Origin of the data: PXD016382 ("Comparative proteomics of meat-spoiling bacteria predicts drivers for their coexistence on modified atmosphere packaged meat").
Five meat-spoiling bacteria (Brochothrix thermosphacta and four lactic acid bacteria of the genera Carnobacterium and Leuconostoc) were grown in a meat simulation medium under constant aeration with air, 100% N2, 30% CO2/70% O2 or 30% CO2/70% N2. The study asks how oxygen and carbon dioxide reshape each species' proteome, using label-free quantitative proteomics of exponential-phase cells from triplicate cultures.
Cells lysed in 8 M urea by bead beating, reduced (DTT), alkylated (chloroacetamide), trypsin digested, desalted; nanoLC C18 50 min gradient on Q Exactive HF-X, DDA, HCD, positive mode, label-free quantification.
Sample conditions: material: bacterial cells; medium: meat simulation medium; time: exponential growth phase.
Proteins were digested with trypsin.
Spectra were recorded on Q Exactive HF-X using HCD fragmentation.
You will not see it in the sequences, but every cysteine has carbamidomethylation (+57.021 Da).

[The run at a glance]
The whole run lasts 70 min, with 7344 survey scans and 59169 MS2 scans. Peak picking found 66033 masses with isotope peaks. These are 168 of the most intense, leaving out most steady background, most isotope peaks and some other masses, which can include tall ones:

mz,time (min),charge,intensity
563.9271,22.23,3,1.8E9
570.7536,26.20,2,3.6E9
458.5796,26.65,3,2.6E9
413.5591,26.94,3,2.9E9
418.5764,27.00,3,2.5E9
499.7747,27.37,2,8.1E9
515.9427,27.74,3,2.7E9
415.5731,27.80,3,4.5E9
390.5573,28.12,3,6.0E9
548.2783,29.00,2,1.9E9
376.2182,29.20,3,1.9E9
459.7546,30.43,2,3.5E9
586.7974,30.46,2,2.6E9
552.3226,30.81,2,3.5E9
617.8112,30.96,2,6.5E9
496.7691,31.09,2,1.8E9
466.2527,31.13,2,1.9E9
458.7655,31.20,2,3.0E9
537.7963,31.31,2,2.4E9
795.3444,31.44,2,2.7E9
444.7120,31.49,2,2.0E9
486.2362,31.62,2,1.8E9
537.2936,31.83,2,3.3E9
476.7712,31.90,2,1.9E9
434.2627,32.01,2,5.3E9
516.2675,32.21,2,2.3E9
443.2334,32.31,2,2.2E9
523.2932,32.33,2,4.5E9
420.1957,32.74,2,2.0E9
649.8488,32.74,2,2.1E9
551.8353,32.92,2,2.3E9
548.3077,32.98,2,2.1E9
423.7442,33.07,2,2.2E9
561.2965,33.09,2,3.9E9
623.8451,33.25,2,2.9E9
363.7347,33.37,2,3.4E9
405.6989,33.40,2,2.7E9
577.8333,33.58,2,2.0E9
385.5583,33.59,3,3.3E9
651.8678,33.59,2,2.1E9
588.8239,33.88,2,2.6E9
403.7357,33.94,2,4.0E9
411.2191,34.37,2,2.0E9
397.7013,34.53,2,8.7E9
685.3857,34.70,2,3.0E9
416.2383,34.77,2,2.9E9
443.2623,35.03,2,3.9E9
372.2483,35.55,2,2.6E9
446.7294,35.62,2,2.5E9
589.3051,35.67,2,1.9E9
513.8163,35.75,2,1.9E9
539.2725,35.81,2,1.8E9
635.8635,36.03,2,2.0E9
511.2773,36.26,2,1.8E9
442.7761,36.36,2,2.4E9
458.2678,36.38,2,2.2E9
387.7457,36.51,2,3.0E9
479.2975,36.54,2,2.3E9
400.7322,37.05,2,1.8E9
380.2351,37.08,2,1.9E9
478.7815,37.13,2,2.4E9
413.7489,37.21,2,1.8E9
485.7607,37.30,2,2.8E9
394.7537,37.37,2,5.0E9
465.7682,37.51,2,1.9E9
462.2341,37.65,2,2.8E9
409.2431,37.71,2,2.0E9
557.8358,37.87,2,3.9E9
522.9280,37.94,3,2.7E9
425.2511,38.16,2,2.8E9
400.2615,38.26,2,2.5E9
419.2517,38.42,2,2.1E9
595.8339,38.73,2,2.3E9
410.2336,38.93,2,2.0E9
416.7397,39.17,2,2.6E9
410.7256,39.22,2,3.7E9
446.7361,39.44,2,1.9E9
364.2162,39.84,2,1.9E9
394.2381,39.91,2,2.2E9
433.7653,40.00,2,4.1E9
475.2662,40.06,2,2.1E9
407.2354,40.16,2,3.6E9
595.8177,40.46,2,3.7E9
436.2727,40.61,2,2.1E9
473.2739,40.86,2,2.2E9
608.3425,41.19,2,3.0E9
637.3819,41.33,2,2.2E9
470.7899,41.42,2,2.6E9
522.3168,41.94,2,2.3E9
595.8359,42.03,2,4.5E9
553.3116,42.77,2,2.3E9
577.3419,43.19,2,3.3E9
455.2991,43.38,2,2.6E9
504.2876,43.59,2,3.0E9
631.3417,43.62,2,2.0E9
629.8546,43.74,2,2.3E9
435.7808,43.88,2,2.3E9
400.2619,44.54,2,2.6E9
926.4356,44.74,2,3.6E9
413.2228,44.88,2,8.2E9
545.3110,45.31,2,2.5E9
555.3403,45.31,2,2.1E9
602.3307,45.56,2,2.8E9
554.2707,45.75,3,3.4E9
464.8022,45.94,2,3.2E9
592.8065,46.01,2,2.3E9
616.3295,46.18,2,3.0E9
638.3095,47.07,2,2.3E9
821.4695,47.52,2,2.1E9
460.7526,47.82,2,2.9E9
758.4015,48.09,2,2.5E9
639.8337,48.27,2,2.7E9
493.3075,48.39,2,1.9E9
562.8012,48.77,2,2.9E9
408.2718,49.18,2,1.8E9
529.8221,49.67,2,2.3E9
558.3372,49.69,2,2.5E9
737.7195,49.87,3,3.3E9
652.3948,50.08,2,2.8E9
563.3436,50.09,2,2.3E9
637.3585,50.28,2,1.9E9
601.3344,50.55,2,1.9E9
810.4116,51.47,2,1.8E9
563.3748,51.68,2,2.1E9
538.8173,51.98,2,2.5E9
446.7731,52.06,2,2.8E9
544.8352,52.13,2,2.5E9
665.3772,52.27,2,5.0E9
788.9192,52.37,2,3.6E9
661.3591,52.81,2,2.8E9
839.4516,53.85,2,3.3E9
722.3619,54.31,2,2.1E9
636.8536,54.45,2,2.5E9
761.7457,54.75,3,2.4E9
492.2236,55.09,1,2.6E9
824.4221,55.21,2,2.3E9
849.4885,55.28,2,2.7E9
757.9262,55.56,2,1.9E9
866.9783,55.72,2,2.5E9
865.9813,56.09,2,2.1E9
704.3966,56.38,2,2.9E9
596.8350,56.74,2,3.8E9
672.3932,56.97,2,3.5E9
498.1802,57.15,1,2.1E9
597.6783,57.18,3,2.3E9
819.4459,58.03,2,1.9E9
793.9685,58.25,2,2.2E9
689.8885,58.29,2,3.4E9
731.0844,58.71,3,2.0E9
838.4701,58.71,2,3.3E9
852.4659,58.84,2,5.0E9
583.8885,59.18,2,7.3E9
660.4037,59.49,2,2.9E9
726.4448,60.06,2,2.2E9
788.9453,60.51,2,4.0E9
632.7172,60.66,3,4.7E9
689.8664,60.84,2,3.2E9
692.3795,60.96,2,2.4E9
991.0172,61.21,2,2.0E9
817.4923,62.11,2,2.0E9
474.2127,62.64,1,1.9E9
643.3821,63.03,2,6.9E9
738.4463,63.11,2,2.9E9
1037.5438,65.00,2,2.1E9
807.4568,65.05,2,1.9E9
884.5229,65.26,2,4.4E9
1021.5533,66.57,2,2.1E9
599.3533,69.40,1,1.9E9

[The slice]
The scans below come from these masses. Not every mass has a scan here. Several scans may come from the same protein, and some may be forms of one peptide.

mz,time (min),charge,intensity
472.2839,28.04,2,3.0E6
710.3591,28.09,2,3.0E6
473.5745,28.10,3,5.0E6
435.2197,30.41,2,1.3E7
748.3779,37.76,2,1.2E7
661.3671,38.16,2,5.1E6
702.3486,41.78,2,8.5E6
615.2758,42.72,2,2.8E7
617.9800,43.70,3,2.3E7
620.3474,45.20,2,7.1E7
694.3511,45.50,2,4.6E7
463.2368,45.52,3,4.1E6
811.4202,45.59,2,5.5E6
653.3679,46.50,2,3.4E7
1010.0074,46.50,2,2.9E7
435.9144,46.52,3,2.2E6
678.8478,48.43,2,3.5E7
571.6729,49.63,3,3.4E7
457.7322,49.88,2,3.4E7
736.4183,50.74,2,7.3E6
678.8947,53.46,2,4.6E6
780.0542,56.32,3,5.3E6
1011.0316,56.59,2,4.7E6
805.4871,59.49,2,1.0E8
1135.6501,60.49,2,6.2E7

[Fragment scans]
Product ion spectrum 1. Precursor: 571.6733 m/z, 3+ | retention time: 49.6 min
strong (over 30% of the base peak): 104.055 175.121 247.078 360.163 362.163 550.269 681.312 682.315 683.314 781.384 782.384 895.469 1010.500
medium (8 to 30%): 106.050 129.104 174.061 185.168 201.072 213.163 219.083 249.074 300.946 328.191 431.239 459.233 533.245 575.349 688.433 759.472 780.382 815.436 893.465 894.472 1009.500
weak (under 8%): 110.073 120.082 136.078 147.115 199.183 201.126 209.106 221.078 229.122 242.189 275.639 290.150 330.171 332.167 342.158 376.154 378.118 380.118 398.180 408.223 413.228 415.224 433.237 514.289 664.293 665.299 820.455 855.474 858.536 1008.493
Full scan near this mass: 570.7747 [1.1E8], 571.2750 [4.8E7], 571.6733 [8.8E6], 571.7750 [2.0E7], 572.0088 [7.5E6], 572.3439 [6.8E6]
Ions assigned:
759.472  y7
129.104  y1-H2O
575.349  y5
688.433  y6
855.474  b8
147.115  y1
858.536  y8
242.189  b2
Best match: IKTPTGQEVALSELVK (strong)

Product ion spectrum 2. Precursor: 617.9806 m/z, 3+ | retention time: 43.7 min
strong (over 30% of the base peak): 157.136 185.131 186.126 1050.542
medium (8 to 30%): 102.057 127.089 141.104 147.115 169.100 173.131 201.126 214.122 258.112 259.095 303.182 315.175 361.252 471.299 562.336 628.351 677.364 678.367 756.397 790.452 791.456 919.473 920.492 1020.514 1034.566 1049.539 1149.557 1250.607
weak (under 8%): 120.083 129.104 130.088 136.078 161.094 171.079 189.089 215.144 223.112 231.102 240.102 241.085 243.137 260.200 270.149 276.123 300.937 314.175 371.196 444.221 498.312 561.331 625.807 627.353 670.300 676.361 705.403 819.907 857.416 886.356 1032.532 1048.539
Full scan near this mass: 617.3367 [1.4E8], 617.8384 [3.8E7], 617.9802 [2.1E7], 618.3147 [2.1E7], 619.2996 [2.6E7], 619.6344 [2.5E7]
Ions assigned:
186.126  a2
214.122  b2
1250.607  y10
1020.514  y8
258.112  internal-TSS-H2O
147.115  y1
1149.557  y9
102.057  imm E
756.397  y6
361.252  y3
627.353  y5
129.104  y1-H2O
136.078  imm Y
498.312  y4
819.907  y14++
130.088  y1-NH3
276.123  internal-TSS
260.200  y2
625.807  y10++
Best match: NVTSSLTETYEEHTLK (very strong)

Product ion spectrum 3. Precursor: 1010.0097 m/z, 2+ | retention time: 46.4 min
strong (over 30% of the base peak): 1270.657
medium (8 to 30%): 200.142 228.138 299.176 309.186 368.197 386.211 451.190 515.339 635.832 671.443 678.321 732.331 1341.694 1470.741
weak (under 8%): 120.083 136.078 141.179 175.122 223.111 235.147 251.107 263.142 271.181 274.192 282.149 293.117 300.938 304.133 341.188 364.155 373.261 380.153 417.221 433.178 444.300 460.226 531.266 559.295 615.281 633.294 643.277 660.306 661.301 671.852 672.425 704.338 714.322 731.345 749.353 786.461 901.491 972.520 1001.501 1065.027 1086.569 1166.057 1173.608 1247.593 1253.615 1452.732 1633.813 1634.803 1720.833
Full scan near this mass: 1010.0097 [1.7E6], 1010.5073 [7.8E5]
Ions assigned:
1270.657  y13
228.138  b2
1341.694  y14
299.176  b3
1470.741  y15
200.142  a2
368.197  b4-H2O
515.339  y5
678.321  b6
635.832  y13++
386.211  b4
732.331  b7-NH3
451.190  internal-ASYE
136.078  imm Y
175.122  y1
749.353  b7
531.266  b5-H2O
1720.833  y17
660.306  b6-H2O
786.461  y8
661.301  b6-NH3
1634.803  y16 13C
251.107  internal-SY
373.261  y3
1173.608  y12
901.491  y9
972.520  y10
274.192  y2
1633.813  y16
444.300  y4
1086.569  y11
731.345  b7-H2O
380.153  internal-SYE
293.117  internal-YE
1253.615  y13-NH3
364.155  internal-YEA
223.111  internal-SY-CO
282.149  b3-NH3
1452.732  y15-H2O
1001.501  precursor-NH3++
271.181  a3
Best match: NLASYEAPSNADDGVAAVVR (very strong)

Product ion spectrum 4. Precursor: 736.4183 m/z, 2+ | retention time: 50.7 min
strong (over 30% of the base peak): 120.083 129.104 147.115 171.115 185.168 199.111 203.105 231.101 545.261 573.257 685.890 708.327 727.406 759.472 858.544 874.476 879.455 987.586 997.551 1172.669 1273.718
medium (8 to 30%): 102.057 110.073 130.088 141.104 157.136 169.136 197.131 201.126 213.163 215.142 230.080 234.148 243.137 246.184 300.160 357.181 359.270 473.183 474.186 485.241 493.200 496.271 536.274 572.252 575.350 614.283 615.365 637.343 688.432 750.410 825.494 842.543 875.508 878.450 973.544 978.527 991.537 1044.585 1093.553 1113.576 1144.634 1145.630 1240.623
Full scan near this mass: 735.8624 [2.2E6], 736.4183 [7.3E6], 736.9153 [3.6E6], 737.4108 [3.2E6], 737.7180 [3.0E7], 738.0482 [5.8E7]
Against scan 1, the neutral mass is about 241.18 Da lighter. Recurring here: that scan's y1, y5, y6, y7 and y8. Shifted by that mass: scan 1's b8 to 614.283 (b6 here).
Ions assigned:
685.890  y13++
147.115  y1
199.111  b2
171.115  a2
759.472  y7
987.586  y9
1172.669  y11
129.104  y1-H2O
858.544  y8
727.406  precursor-H2O++
1273.718  y12
246.184  y2
130.088  y1-NH3
575.350  y5
688.432  y6
485.241  b5
300.160  b3
359.270  y3
357.181  b4
614.283  b6
102.057  imm E
Best match: TPTGQEVALSELVK (very strong)
Further peaks fit a co-eluting peptide: TEFDVELTSAGSSK (2+), giving b2 231.101, y2 234.148, b4 493.200, y6 536.274, y8 750.410, y9 879.455, y10 978.527, y11 1093.553, y12 1240.623

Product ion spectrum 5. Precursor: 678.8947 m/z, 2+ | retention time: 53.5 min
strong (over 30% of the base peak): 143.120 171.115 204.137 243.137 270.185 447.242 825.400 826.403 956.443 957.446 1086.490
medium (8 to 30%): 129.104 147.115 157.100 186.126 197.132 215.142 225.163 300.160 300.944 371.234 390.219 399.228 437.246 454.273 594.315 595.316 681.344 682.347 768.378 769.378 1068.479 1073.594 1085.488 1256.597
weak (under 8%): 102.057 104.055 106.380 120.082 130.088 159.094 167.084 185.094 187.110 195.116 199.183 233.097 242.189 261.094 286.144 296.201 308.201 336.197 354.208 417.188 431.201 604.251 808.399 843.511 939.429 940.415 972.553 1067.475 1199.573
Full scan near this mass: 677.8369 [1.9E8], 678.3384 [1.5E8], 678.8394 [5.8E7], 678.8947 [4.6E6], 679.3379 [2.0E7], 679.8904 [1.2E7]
Ions assigned:
171.115  b2
143.120  a2
682.347  b7-H2O
147.115  y1
1073.594  y10
972.553  y9
130.088  y1-NH3
Best match: LGLTEDAVAQVIK (strong)

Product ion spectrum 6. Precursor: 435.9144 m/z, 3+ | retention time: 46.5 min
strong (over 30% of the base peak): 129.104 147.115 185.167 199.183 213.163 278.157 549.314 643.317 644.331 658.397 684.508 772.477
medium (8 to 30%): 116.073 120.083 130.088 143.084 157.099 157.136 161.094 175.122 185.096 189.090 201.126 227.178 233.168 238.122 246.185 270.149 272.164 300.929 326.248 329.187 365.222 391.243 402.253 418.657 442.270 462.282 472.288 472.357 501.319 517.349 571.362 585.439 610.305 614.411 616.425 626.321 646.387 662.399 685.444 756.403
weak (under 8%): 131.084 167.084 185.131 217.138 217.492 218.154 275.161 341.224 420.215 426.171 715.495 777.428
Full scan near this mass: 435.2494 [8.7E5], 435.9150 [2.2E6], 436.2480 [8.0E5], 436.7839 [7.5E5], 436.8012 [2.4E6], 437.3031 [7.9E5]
Ions assigned:
644.331  b6
549.314  y5
278.157  y2
147.115  y1
129.104  y1-H2O
272.164  internal-ISA
462.282  y4
391.243  y3
442.270  b4
329.187  b3
130.088  y1-NH3
626.321  b6-H2O
662.399  y6
777.428  y7
275.161  y5++
Best match: KAELSDISAIMK (very strong)

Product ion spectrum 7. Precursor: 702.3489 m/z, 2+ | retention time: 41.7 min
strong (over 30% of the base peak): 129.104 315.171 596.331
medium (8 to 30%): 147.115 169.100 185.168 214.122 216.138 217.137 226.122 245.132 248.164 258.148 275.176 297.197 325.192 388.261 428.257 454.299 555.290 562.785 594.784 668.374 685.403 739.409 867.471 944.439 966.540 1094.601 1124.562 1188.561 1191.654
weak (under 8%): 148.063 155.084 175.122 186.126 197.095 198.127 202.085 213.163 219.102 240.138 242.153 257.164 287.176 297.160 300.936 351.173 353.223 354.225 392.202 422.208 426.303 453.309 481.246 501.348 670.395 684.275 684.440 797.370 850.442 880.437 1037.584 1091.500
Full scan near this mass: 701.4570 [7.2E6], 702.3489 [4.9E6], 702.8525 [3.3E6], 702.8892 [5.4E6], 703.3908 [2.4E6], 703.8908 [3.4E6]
Ions assigned:
129.104  y1-H2O
594.784  y9++
1188.561  y9
1124.562  y9-CH4SO
216.138  b2
944.439  y7
147.115  y1
562.785  y9-CH4SO++
198.127  b2-H2O
880.437  y7-CH4SO
797.370  y6
1091.500  y8
684.275  y5
Best match: SKPFFLECTM(ox)K (strong)

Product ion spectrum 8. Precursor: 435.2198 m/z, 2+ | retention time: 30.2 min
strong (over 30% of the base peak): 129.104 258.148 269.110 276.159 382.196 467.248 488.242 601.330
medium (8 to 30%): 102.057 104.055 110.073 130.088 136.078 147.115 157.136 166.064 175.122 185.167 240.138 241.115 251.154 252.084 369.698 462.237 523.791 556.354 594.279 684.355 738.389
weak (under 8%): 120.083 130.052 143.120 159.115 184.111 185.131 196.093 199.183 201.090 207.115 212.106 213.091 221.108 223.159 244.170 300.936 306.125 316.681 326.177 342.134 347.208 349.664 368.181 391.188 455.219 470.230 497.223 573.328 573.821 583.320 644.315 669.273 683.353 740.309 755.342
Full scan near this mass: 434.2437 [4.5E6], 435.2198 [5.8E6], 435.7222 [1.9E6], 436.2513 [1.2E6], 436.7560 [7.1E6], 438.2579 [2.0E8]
Ions assigned:
269.110  b2
382.196  b3
258.148  y2-H2O
488.242  y4
129.104  y1-H2O
276.159  y2
601.330  y5
147.115  y1
369.698  y6++
110.073  imm H
251.154  internal-HL
130.088  y1-NH3
102.057  imm E
104.055  imm M
241.115  a2
738.389  y6
594.279  b5
342.134  internal-PDE
391.188  y3
223.159  internal-HL-CO
583.320  y5-H2O
455.219  internal-LPDE
213.091  internal-PD
326.177  internal-LPD
470.230  y4-H2O
Best match: MHLPDEK (very strong)

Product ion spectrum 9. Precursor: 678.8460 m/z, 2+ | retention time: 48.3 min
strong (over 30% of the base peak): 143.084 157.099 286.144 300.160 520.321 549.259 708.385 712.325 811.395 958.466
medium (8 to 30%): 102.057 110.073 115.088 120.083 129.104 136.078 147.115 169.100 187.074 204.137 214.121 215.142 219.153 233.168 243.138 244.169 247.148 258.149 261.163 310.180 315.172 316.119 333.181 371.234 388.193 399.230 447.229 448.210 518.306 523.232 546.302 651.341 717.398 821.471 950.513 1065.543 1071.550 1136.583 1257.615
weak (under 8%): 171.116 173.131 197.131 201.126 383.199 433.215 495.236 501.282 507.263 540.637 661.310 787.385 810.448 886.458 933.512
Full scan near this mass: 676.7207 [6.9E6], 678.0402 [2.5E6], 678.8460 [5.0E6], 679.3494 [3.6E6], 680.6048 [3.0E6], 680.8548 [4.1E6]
Ions assigned:
286.144  b3
958.466  y8
712.325  y6
811.395  y7
157.099  b2
300.160  internal-GEL
549.259  y5
1071.550  y9
187.074  internal-GE
333.181  y3
204.137  y2
102.057  imm E
129.104  a2
136.078  imm Y
399.230  b4
243.138  internal-EL
1257.615  y11
448.210  y4
120.083  imm F
371.234  a4
261.163  internal-LF
147.115  y1
546.302  b5
215.142  internal-EL-CO
315.172  y3-H2O
518.306  a5
258.149  a3
447.229  internal-GELF
219.153  internal-FV-CO
247.148  internal-FV
233.168  internal-LF-CO
Best match: VGELFVYTDEGK (very strong)

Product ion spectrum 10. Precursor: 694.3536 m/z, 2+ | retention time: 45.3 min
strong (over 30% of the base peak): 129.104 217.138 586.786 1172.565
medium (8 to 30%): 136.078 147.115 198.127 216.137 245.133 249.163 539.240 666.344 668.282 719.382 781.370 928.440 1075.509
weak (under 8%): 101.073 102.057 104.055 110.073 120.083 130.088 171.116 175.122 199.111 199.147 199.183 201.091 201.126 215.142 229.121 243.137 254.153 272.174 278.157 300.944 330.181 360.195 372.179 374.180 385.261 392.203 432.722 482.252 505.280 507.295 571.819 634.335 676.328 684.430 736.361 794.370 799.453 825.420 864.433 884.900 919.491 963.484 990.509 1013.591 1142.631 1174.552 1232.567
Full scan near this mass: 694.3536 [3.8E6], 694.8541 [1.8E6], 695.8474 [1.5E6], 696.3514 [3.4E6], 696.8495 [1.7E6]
Relative to scan 7, this peptide measures about 15.99 Da lighter. Shared peaks include scan 7's b2 and y1. Shifted by that mass: scan 7's y5 to 668.282, y6 to 781.370, y7 to 928.440, y8 to 1075.509, y9 to 1172.565.
Ions assigned:
129.104  y1-H2O
1172.565  y9
586.786  y9++
928.440  y7
216.137  b2
1075.509  y8
781.370  y6
147.115  y1
539.240  y4
668.282  y5
198.127  b2-H2O
392.203  internal-PFF
120.083  imm F
130.088  y1-NH3
278.157  y2
104.055  imm M
634.335  internal-PFFLE
199.111  b2-NH3
102.057  imm E
794.370  internal-PFFLEC
Best match: SKPFFLECTMK (very strong)

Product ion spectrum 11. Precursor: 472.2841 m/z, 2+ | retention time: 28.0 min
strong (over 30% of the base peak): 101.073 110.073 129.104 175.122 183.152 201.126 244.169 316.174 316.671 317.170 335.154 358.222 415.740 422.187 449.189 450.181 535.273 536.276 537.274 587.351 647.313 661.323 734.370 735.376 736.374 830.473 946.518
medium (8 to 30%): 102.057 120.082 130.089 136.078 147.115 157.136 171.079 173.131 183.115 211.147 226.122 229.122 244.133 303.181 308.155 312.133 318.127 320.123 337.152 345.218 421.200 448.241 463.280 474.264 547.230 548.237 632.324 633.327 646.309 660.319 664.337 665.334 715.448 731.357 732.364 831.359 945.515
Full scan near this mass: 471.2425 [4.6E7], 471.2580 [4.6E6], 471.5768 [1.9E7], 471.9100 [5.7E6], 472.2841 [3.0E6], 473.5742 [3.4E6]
Ions assigned:
129.104  y1-H2O
830.473  y7
201.126  a2
358.222  y6++
587.351  y5
415.740  y7++
244.169  y2
715.448  y6
229.122  b2
147.115  y1
345.218  y3
463.280  precursor-H2O++
130.089  y1-NH3
474.264  y4
102.057  imm E
Best match: IDKLETPK (very strong)

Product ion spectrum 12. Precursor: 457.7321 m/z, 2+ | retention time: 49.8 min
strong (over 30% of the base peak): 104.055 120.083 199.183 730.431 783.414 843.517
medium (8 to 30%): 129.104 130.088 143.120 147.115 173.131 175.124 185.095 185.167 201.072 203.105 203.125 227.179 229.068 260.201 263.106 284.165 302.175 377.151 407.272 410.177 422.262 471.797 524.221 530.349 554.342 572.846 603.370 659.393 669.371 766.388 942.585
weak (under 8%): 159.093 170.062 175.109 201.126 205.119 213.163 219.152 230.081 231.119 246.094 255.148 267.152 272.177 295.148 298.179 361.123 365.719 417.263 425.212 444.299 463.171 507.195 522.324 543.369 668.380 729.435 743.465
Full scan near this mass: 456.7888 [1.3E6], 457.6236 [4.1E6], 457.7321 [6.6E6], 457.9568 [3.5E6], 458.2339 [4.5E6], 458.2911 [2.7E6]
Ions assigned:
104.055  imm M
783.414  y6
120.083  imm F
377.151  internal-NDF
147.115  y1
669.371  y5
260.201  y2
130.088  y1-NH3
554.342  y4
766.388  y6-NH3
407.272  y3
129.104  y1-H2O
410.177  internal-DFF
524.221  internal-NDFF
229.068  b2-NH3
246.094  b2
361.123  b3
Best match: MNDFFLK (very strong)
Further peaks fit a co-eluting peptide: LLTTVIAEINKR (3+), giving b2 227.179, y3 417.263, y4 530.349, y5 659.393, y6 730.431, y7 843.517, y8 942.585

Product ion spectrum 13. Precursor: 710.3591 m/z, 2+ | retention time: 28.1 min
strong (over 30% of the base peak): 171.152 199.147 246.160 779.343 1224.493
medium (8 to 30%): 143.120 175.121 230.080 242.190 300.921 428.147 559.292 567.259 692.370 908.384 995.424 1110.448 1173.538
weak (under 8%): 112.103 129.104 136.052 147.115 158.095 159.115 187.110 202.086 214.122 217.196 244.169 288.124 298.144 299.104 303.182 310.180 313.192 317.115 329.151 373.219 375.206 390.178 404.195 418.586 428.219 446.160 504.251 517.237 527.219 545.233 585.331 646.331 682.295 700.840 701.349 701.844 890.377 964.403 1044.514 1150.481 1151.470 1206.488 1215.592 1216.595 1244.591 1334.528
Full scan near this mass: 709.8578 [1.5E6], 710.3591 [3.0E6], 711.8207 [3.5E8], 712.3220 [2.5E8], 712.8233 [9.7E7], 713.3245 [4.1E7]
Ions assigned:
246.160  y2
559.292  y9++
175.121  y1
159.115  a2
701.349  precursor-NH3++
375.206  y3
1216.595  a11
1215.592  y10-NH3
187.110  b2
504.251  y4
1244.591  b11
158.095  y1-NH3
1044.514  b9
Best match: SVDSIQREEEAR isolated at M+1 (very strong)

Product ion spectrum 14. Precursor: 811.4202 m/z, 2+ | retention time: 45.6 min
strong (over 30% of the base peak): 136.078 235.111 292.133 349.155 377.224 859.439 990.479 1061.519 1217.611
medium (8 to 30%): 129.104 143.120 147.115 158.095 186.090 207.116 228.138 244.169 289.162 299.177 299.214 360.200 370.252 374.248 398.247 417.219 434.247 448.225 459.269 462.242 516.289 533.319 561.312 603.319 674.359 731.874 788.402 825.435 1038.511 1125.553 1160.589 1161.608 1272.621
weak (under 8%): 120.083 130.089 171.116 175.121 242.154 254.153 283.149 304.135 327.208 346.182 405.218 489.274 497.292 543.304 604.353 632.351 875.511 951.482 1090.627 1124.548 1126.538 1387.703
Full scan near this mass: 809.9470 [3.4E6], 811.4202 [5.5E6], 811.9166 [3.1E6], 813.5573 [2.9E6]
Ions assigned:
1061.519  y10
292.133  b3
136.078  imm Y
1217.611  y12
990.479  y9
859.439  y8
235.111  b2
377.224  a4
788.402  y7
207.116  a2
533.319  a6
1160.589  y11
434.247  a5
186.090  internal-AN
129.104  y1-H2O
147.115  y1
674.359  y6
228.138  internal-NI
603.319  y5
374.248  y3
462.242  b5
299.177  internal-AGLG
158.095  internal-AN-CO
561.312  b6
143.120  internal-GL-CO
489.274  y4
405.218  b4
171.116  internal-GL
327.208  internal-GLGV
632.351  b7
242.154  internal-AGL
130.089  y1-NH3
604.353  a7
543.304  b6-H2O
Best match: YAGLGVAMANANDNIK (strong)

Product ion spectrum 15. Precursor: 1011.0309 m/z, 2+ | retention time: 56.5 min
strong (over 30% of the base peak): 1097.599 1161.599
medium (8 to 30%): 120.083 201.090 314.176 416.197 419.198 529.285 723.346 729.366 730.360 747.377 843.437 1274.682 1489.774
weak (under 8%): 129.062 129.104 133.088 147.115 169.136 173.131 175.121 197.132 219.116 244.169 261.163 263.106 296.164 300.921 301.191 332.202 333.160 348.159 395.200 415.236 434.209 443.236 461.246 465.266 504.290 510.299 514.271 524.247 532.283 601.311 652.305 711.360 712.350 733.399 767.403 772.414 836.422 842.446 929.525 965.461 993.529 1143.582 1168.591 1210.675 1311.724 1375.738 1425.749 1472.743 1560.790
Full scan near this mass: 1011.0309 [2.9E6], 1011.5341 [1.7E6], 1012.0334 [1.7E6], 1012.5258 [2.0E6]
Ions assigned:
1161.599  y10
1097.599  y10-CH4SO
314.176  b3
729.366  b7-H2O
201.090  b2
730.360  b7-NH3
120.083  imm F
1274.682  y11
723.346  y6
1489.774  y13
843.437  b8-NH3
747.377  b7
652.305  y5
532.283  b5
1375.738  y12
842.446  b8-H2O
461.246  b4
514.271  b5-H2O
836.422  y7
524.247  y4
965.461  y8
443.236  b4-H2O
296.164  b3-H2O
1168.591  b11-NH3
169.136  internal-PV-CO
434.209  internal-FANT
395.200  y3
510.299  internal-PVELA
129.104  y1-H2O
219.116  internal-FA
261.163  internal-IF
147.115  y1
504.290  a5
197.132  internal-PV
332.202  internal-AIF
1472.743  y13-NH3
1143.582  y10-H2O
333.160  internal-FAN
Best match: EAIFANTIPVELAQEM(ox)TK (very strong)

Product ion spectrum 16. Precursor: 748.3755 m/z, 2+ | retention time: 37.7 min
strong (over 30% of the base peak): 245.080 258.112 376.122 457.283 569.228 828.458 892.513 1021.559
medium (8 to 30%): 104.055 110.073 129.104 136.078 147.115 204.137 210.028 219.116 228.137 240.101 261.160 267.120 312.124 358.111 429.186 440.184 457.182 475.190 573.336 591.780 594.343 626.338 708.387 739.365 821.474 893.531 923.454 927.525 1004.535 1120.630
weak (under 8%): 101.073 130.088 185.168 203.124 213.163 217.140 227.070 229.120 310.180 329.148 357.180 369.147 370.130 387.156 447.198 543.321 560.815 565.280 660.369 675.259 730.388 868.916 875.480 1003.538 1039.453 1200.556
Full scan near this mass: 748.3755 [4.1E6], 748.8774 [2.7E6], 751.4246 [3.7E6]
Ions assigned:
1021.559  y9
457.283  y4
245.080  b2
376.122  b3
892.513  y8
228.137  internal-IN
708.387  y6
358.111  b3-H2O
821.474  y7
261.160  y2
739.365  precursor-H2O++
1120.630  y10
147.115  y1
104.055  imm M
626.338  y11++
129.104  y1-H2O
475.190  b4
594.343  y5
457.182  b4-H2O
1004.535  y9-NH3
110.073  imm H
560.815  y10++
229.120  internal-VE
1003.538  y9-H2O
227.070  b2-H2O
447.198  a4
875.480  y8-NH3
130.088  y1-NH3
Best match: EDMVEAINHPVNK (very strong)

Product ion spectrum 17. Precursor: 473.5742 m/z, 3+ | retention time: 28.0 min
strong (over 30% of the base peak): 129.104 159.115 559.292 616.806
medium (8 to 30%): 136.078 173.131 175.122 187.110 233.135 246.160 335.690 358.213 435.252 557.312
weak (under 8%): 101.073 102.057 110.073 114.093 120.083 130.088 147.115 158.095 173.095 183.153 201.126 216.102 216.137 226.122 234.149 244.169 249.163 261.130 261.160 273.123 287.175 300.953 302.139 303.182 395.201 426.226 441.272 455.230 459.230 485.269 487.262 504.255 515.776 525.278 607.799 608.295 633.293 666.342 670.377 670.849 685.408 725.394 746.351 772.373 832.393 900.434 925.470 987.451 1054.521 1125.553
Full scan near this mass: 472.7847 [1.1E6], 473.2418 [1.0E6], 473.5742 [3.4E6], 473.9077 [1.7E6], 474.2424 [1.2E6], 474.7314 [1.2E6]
Ions assigned:
616.806  y10++
159.115  a2
559.292  y9++
246.160  y2
187.110  b2
175.122  y1
173.131  internal-SI-CO
608.295  y10-NH3++
201.126  internal-SI
607.799  y10-H2O++
459.230  y7++
666.342  y11++
515.776  y8++
102.057  imm E
158.095  y1-NH3
633.293  y5
395.201  y6++
101.073  imm Q
772.373  y6-NH3
900.434  y7-NH3
302.139  b3
Best match: SVDSIQREEEAR (very strong)

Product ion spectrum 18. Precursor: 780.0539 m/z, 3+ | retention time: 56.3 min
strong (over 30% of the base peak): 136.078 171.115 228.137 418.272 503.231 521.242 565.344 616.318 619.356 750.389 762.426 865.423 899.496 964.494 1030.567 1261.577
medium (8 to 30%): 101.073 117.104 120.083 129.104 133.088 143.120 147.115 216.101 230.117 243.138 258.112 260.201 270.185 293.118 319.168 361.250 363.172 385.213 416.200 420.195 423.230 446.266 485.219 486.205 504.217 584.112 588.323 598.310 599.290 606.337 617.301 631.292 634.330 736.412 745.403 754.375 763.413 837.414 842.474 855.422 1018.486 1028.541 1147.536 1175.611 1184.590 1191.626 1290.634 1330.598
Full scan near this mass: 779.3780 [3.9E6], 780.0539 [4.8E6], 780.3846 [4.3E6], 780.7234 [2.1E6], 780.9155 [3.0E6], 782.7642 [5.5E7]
Ions assigned:
865.423  y7
136.078  imm Y
964.494  y8
619.356  y5
750.389  y6
1261.577  b11
228.137  internal-GGL
855.422  b7
147.115  y1
423.230  y3
754.375  b6
1018.486  b8
1191.626  y11
837.414  b7-H2O
631.292  b11++
129.104  y1-H2O
120.083  imm F
1147.536  b9
385.213  internal-GLVD
270.185  internal-GLV
Best match: RPNEWATYEGGLVDMPVFEK (very strong)

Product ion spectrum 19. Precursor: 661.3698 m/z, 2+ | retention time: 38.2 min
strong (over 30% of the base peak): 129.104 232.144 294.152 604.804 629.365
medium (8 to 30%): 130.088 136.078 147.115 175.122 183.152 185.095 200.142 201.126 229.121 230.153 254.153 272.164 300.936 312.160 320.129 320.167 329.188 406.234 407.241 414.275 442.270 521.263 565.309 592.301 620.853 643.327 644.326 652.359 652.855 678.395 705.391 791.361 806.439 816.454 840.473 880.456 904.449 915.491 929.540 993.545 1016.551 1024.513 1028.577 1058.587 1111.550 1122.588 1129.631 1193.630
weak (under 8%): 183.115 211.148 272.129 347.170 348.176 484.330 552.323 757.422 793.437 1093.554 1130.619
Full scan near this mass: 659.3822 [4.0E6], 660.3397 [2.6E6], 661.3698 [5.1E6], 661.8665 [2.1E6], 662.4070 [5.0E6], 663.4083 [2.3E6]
Relative to scan 6, the neutral mass is about 16.00 Da heavier. The peaks in common include scan 6's b3, b4 and y1. Moved by the same mass: that scan's y2 to 294.152, y3 to 407.241, y5 to 565.309, y6 to 678.395.
Ions assigned:
129.104  y1-H2O
629.365  precursor-CH4SO++
294.152  y2
147.115  y1
880.456  y8
915.491  b9
1028.577  b10
230.153  y2-CH4SO
200.142  b2
652.855  precursor-NH3++
1193.630  y11
1129.631  y11-CH4SO
565.309  y5
1122.588  y10
130.088  y1-NH3
329.188  b3
442.270  b4
993.545  y9
652.359  precursor-H2O++
816.454  y8-CH4SO
407.241  y3
678.395  y6
1058.587  y10-CH4SO
272.164  internal-ISA
312.160  b3-NH3
929.540  y9-CH4SO
254.153  internal-ISA-H2O
414.275  a4
183.115  b2-NH3
757.422  b7
Best match: KAELSDISAIM(ox)K (strong)

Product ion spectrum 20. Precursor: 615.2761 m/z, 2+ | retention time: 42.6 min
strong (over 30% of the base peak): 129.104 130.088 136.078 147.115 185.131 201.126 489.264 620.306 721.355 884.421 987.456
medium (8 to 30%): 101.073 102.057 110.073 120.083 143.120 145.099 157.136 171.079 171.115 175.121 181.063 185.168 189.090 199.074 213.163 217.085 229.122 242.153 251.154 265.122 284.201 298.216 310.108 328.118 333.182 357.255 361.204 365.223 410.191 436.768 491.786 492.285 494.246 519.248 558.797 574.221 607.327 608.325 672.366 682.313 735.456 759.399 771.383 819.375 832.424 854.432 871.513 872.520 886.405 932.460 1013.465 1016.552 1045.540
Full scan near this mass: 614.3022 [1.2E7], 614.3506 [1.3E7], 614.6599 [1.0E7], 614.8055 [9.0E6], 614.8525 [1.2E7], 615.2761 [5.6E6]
Ions assigned:
136.078  imm Y
721.355  y6
489.264  y4
620.306  y5
884.421  y7
102.057  a1
199.074  b2-H2O
328.118  b3-H2O
175.121  y1
217.085  b2
1013.465  y8
361.204  y2
189.090  a2
Best match: ESEYTMGAWR (very strong)
Further peaks fit a co-eluting peptide: DIQHLYTPIK (2+), giving y1 147.115, b2 229.122, y3 357.255, b4 494.246, b5 607.327, y7 871.513

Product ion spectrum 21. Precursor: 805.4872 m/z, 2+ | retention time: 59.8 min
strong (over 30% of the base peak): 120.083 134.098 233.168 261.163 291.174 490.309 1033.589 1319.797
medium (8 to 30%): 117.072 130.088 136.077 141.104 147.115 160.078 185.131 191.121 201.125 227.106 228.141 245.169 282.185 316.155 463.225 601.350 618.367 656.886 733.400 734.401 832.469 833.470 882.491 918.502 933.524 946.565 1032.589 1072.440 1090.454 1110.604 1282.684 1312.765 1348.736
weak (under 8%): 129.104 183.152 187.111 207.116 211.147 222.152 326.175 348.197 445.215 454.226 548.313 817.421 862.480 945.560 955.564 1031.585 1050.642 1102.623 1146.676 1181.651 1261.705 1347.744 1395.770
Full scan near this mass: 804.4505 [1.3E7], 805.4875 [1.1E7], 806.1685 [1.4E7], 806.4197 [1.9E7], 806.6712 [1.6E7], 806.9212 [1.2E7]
Ions assigned:
918.502  y10
185.131  b2
656.886  y14++
147.115  y1
130.088  y1-NH3
1312.765  y14
1102.623  y12
1031.585  y11
129.104  y1-H2O
Best match: ALIPLAIGAEGSGLISK (moderate)

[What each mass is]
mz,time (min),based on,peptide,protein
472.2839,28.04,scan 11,IDKLETPK,AcrB/AcrD/AcrF family protein (A0A1D2LEQ3)
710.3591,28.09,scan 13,SVDSIQREEEAR isolated at M+1,RNA polymerase sigma factor SigS (A0A291KGJ0)
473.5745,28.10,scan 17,SVDSIQREEEAR,RNA polymerase sigma factor SigS (A0A291KGJ0)
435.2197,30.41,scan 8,MHLPDEK,AcrB/AcrD/AcrF family protein (A0A1D2LEQ3)
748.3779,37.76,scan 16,EDMVEAINHPVNK,Cof-type HAD-IIB family hydrolase (A0A291KEW8)
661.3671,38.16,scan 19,KAELSDISAIM(ox)K,GNAT family N-acetyltransferase (A0A1D2K000)
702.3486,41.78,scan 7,SKPFFLECTM(ox)K,Cof-type HAD-IIB family hydrolase (A0A291KEW8)
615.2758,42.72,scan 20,ESEYTMGAWR,GNAT family N-acetyltransferase (A0A1D2K000)
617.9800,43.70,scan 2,NVTSSLTETYEEHTLK,AcrB/AcrD/AcrF family protein (A0A1D2LEQ3)
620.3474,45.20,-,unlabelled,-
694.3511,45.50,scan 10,SKPFFLECTMK,Cof-type HAD-IIB family hydrolase (A0A291KEW8)
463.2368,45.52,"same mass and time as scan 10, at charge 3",SKPFFLECTMK,Cof-type HAD-IIB family hydrolase (A0A291KEW8)
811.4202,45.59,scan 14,YAGLGVAMANANDNIK,Cof-type HAD-IIB family hydrolase (A0A291KEW8)
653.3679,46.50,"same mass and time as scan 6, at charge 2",KAELSDISAIMK,GNAT family N-acetyltransferase (A0A1D2K000)
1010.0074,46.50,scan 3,NLASYEAPSNADDGVAAVVR,Cof-type HAD-IIB family hydrolase (A0A291KEW8)
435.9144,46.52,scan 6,KAELSDISAIMK,GNAT family N-acetyltransferase (A0A1D2K000)
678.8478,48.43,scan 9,VGELFVYTDEGK,GNAT family N-acetyltransferase (A0A1D2K000)
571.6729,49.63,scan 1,IKTPTGQEVALSELVK,AcrB/AcrD/AcrF family protein (A0A1D2LEQ3)
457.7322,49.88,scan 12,MNDFFLK,GNAT family N-acetyltransferase (A0A1D2K000)
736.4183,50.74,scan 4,TPTGQEVALSELVK,AcrB/AcrD/AcrF family protein (A0A1D2LEQ3)
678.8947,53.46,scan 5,LGLTEDAVAQVIK,AcrB/AcrD/AcrF family protein (A0A1D2LEQ3)
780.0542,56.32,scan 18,RPNEWATYEGGLVDMPVFEK,Cof-type HAD-IIB family hydrolase (A0A291KEW8)
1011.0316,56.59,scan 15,EAIFANTIPVELAQEM(ox)TK,Cof-type HAD-IIB family hydrolase (A0A291KEW8)
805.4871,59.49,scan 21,ALIPLAIGAEGSGLISK (uncertain),"AcrB/AcrD/AcrF family protein (A0A1D2LEQ3), if the peptide is right"
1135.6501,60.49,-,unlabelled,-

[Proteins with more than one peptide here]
- Scans 1, 2, 4, 5, 8 and 11: 6 peptides of AcrB/AcrD/AcrF family protein (CNY62_07945, A0A1D2LEQ3). These scans cover residues 195-207, 423-429, 701-716, 777-792 and 833-840 of its 1028 residues. Scan 21 may belong here too.
- Scans 3, 7, 10, 14, 15, 16 and 18: 6 peptides of Cof-type HAD-IIB family hydrolase (BTBSAS_40133, A0A291KEW8). These scans cover residues 80-97, 118-150, 180-190 and 227-262 of its 268 residues.
- Scans 6, 9, 12, 19 and 20: 4 peptides of GNAT family N-acetyltransferase (BTBSAS_10190, A0A1D2K000). These scans cover residues 4-15, 48-59, 71-80 and 133-139 of its 164 residues.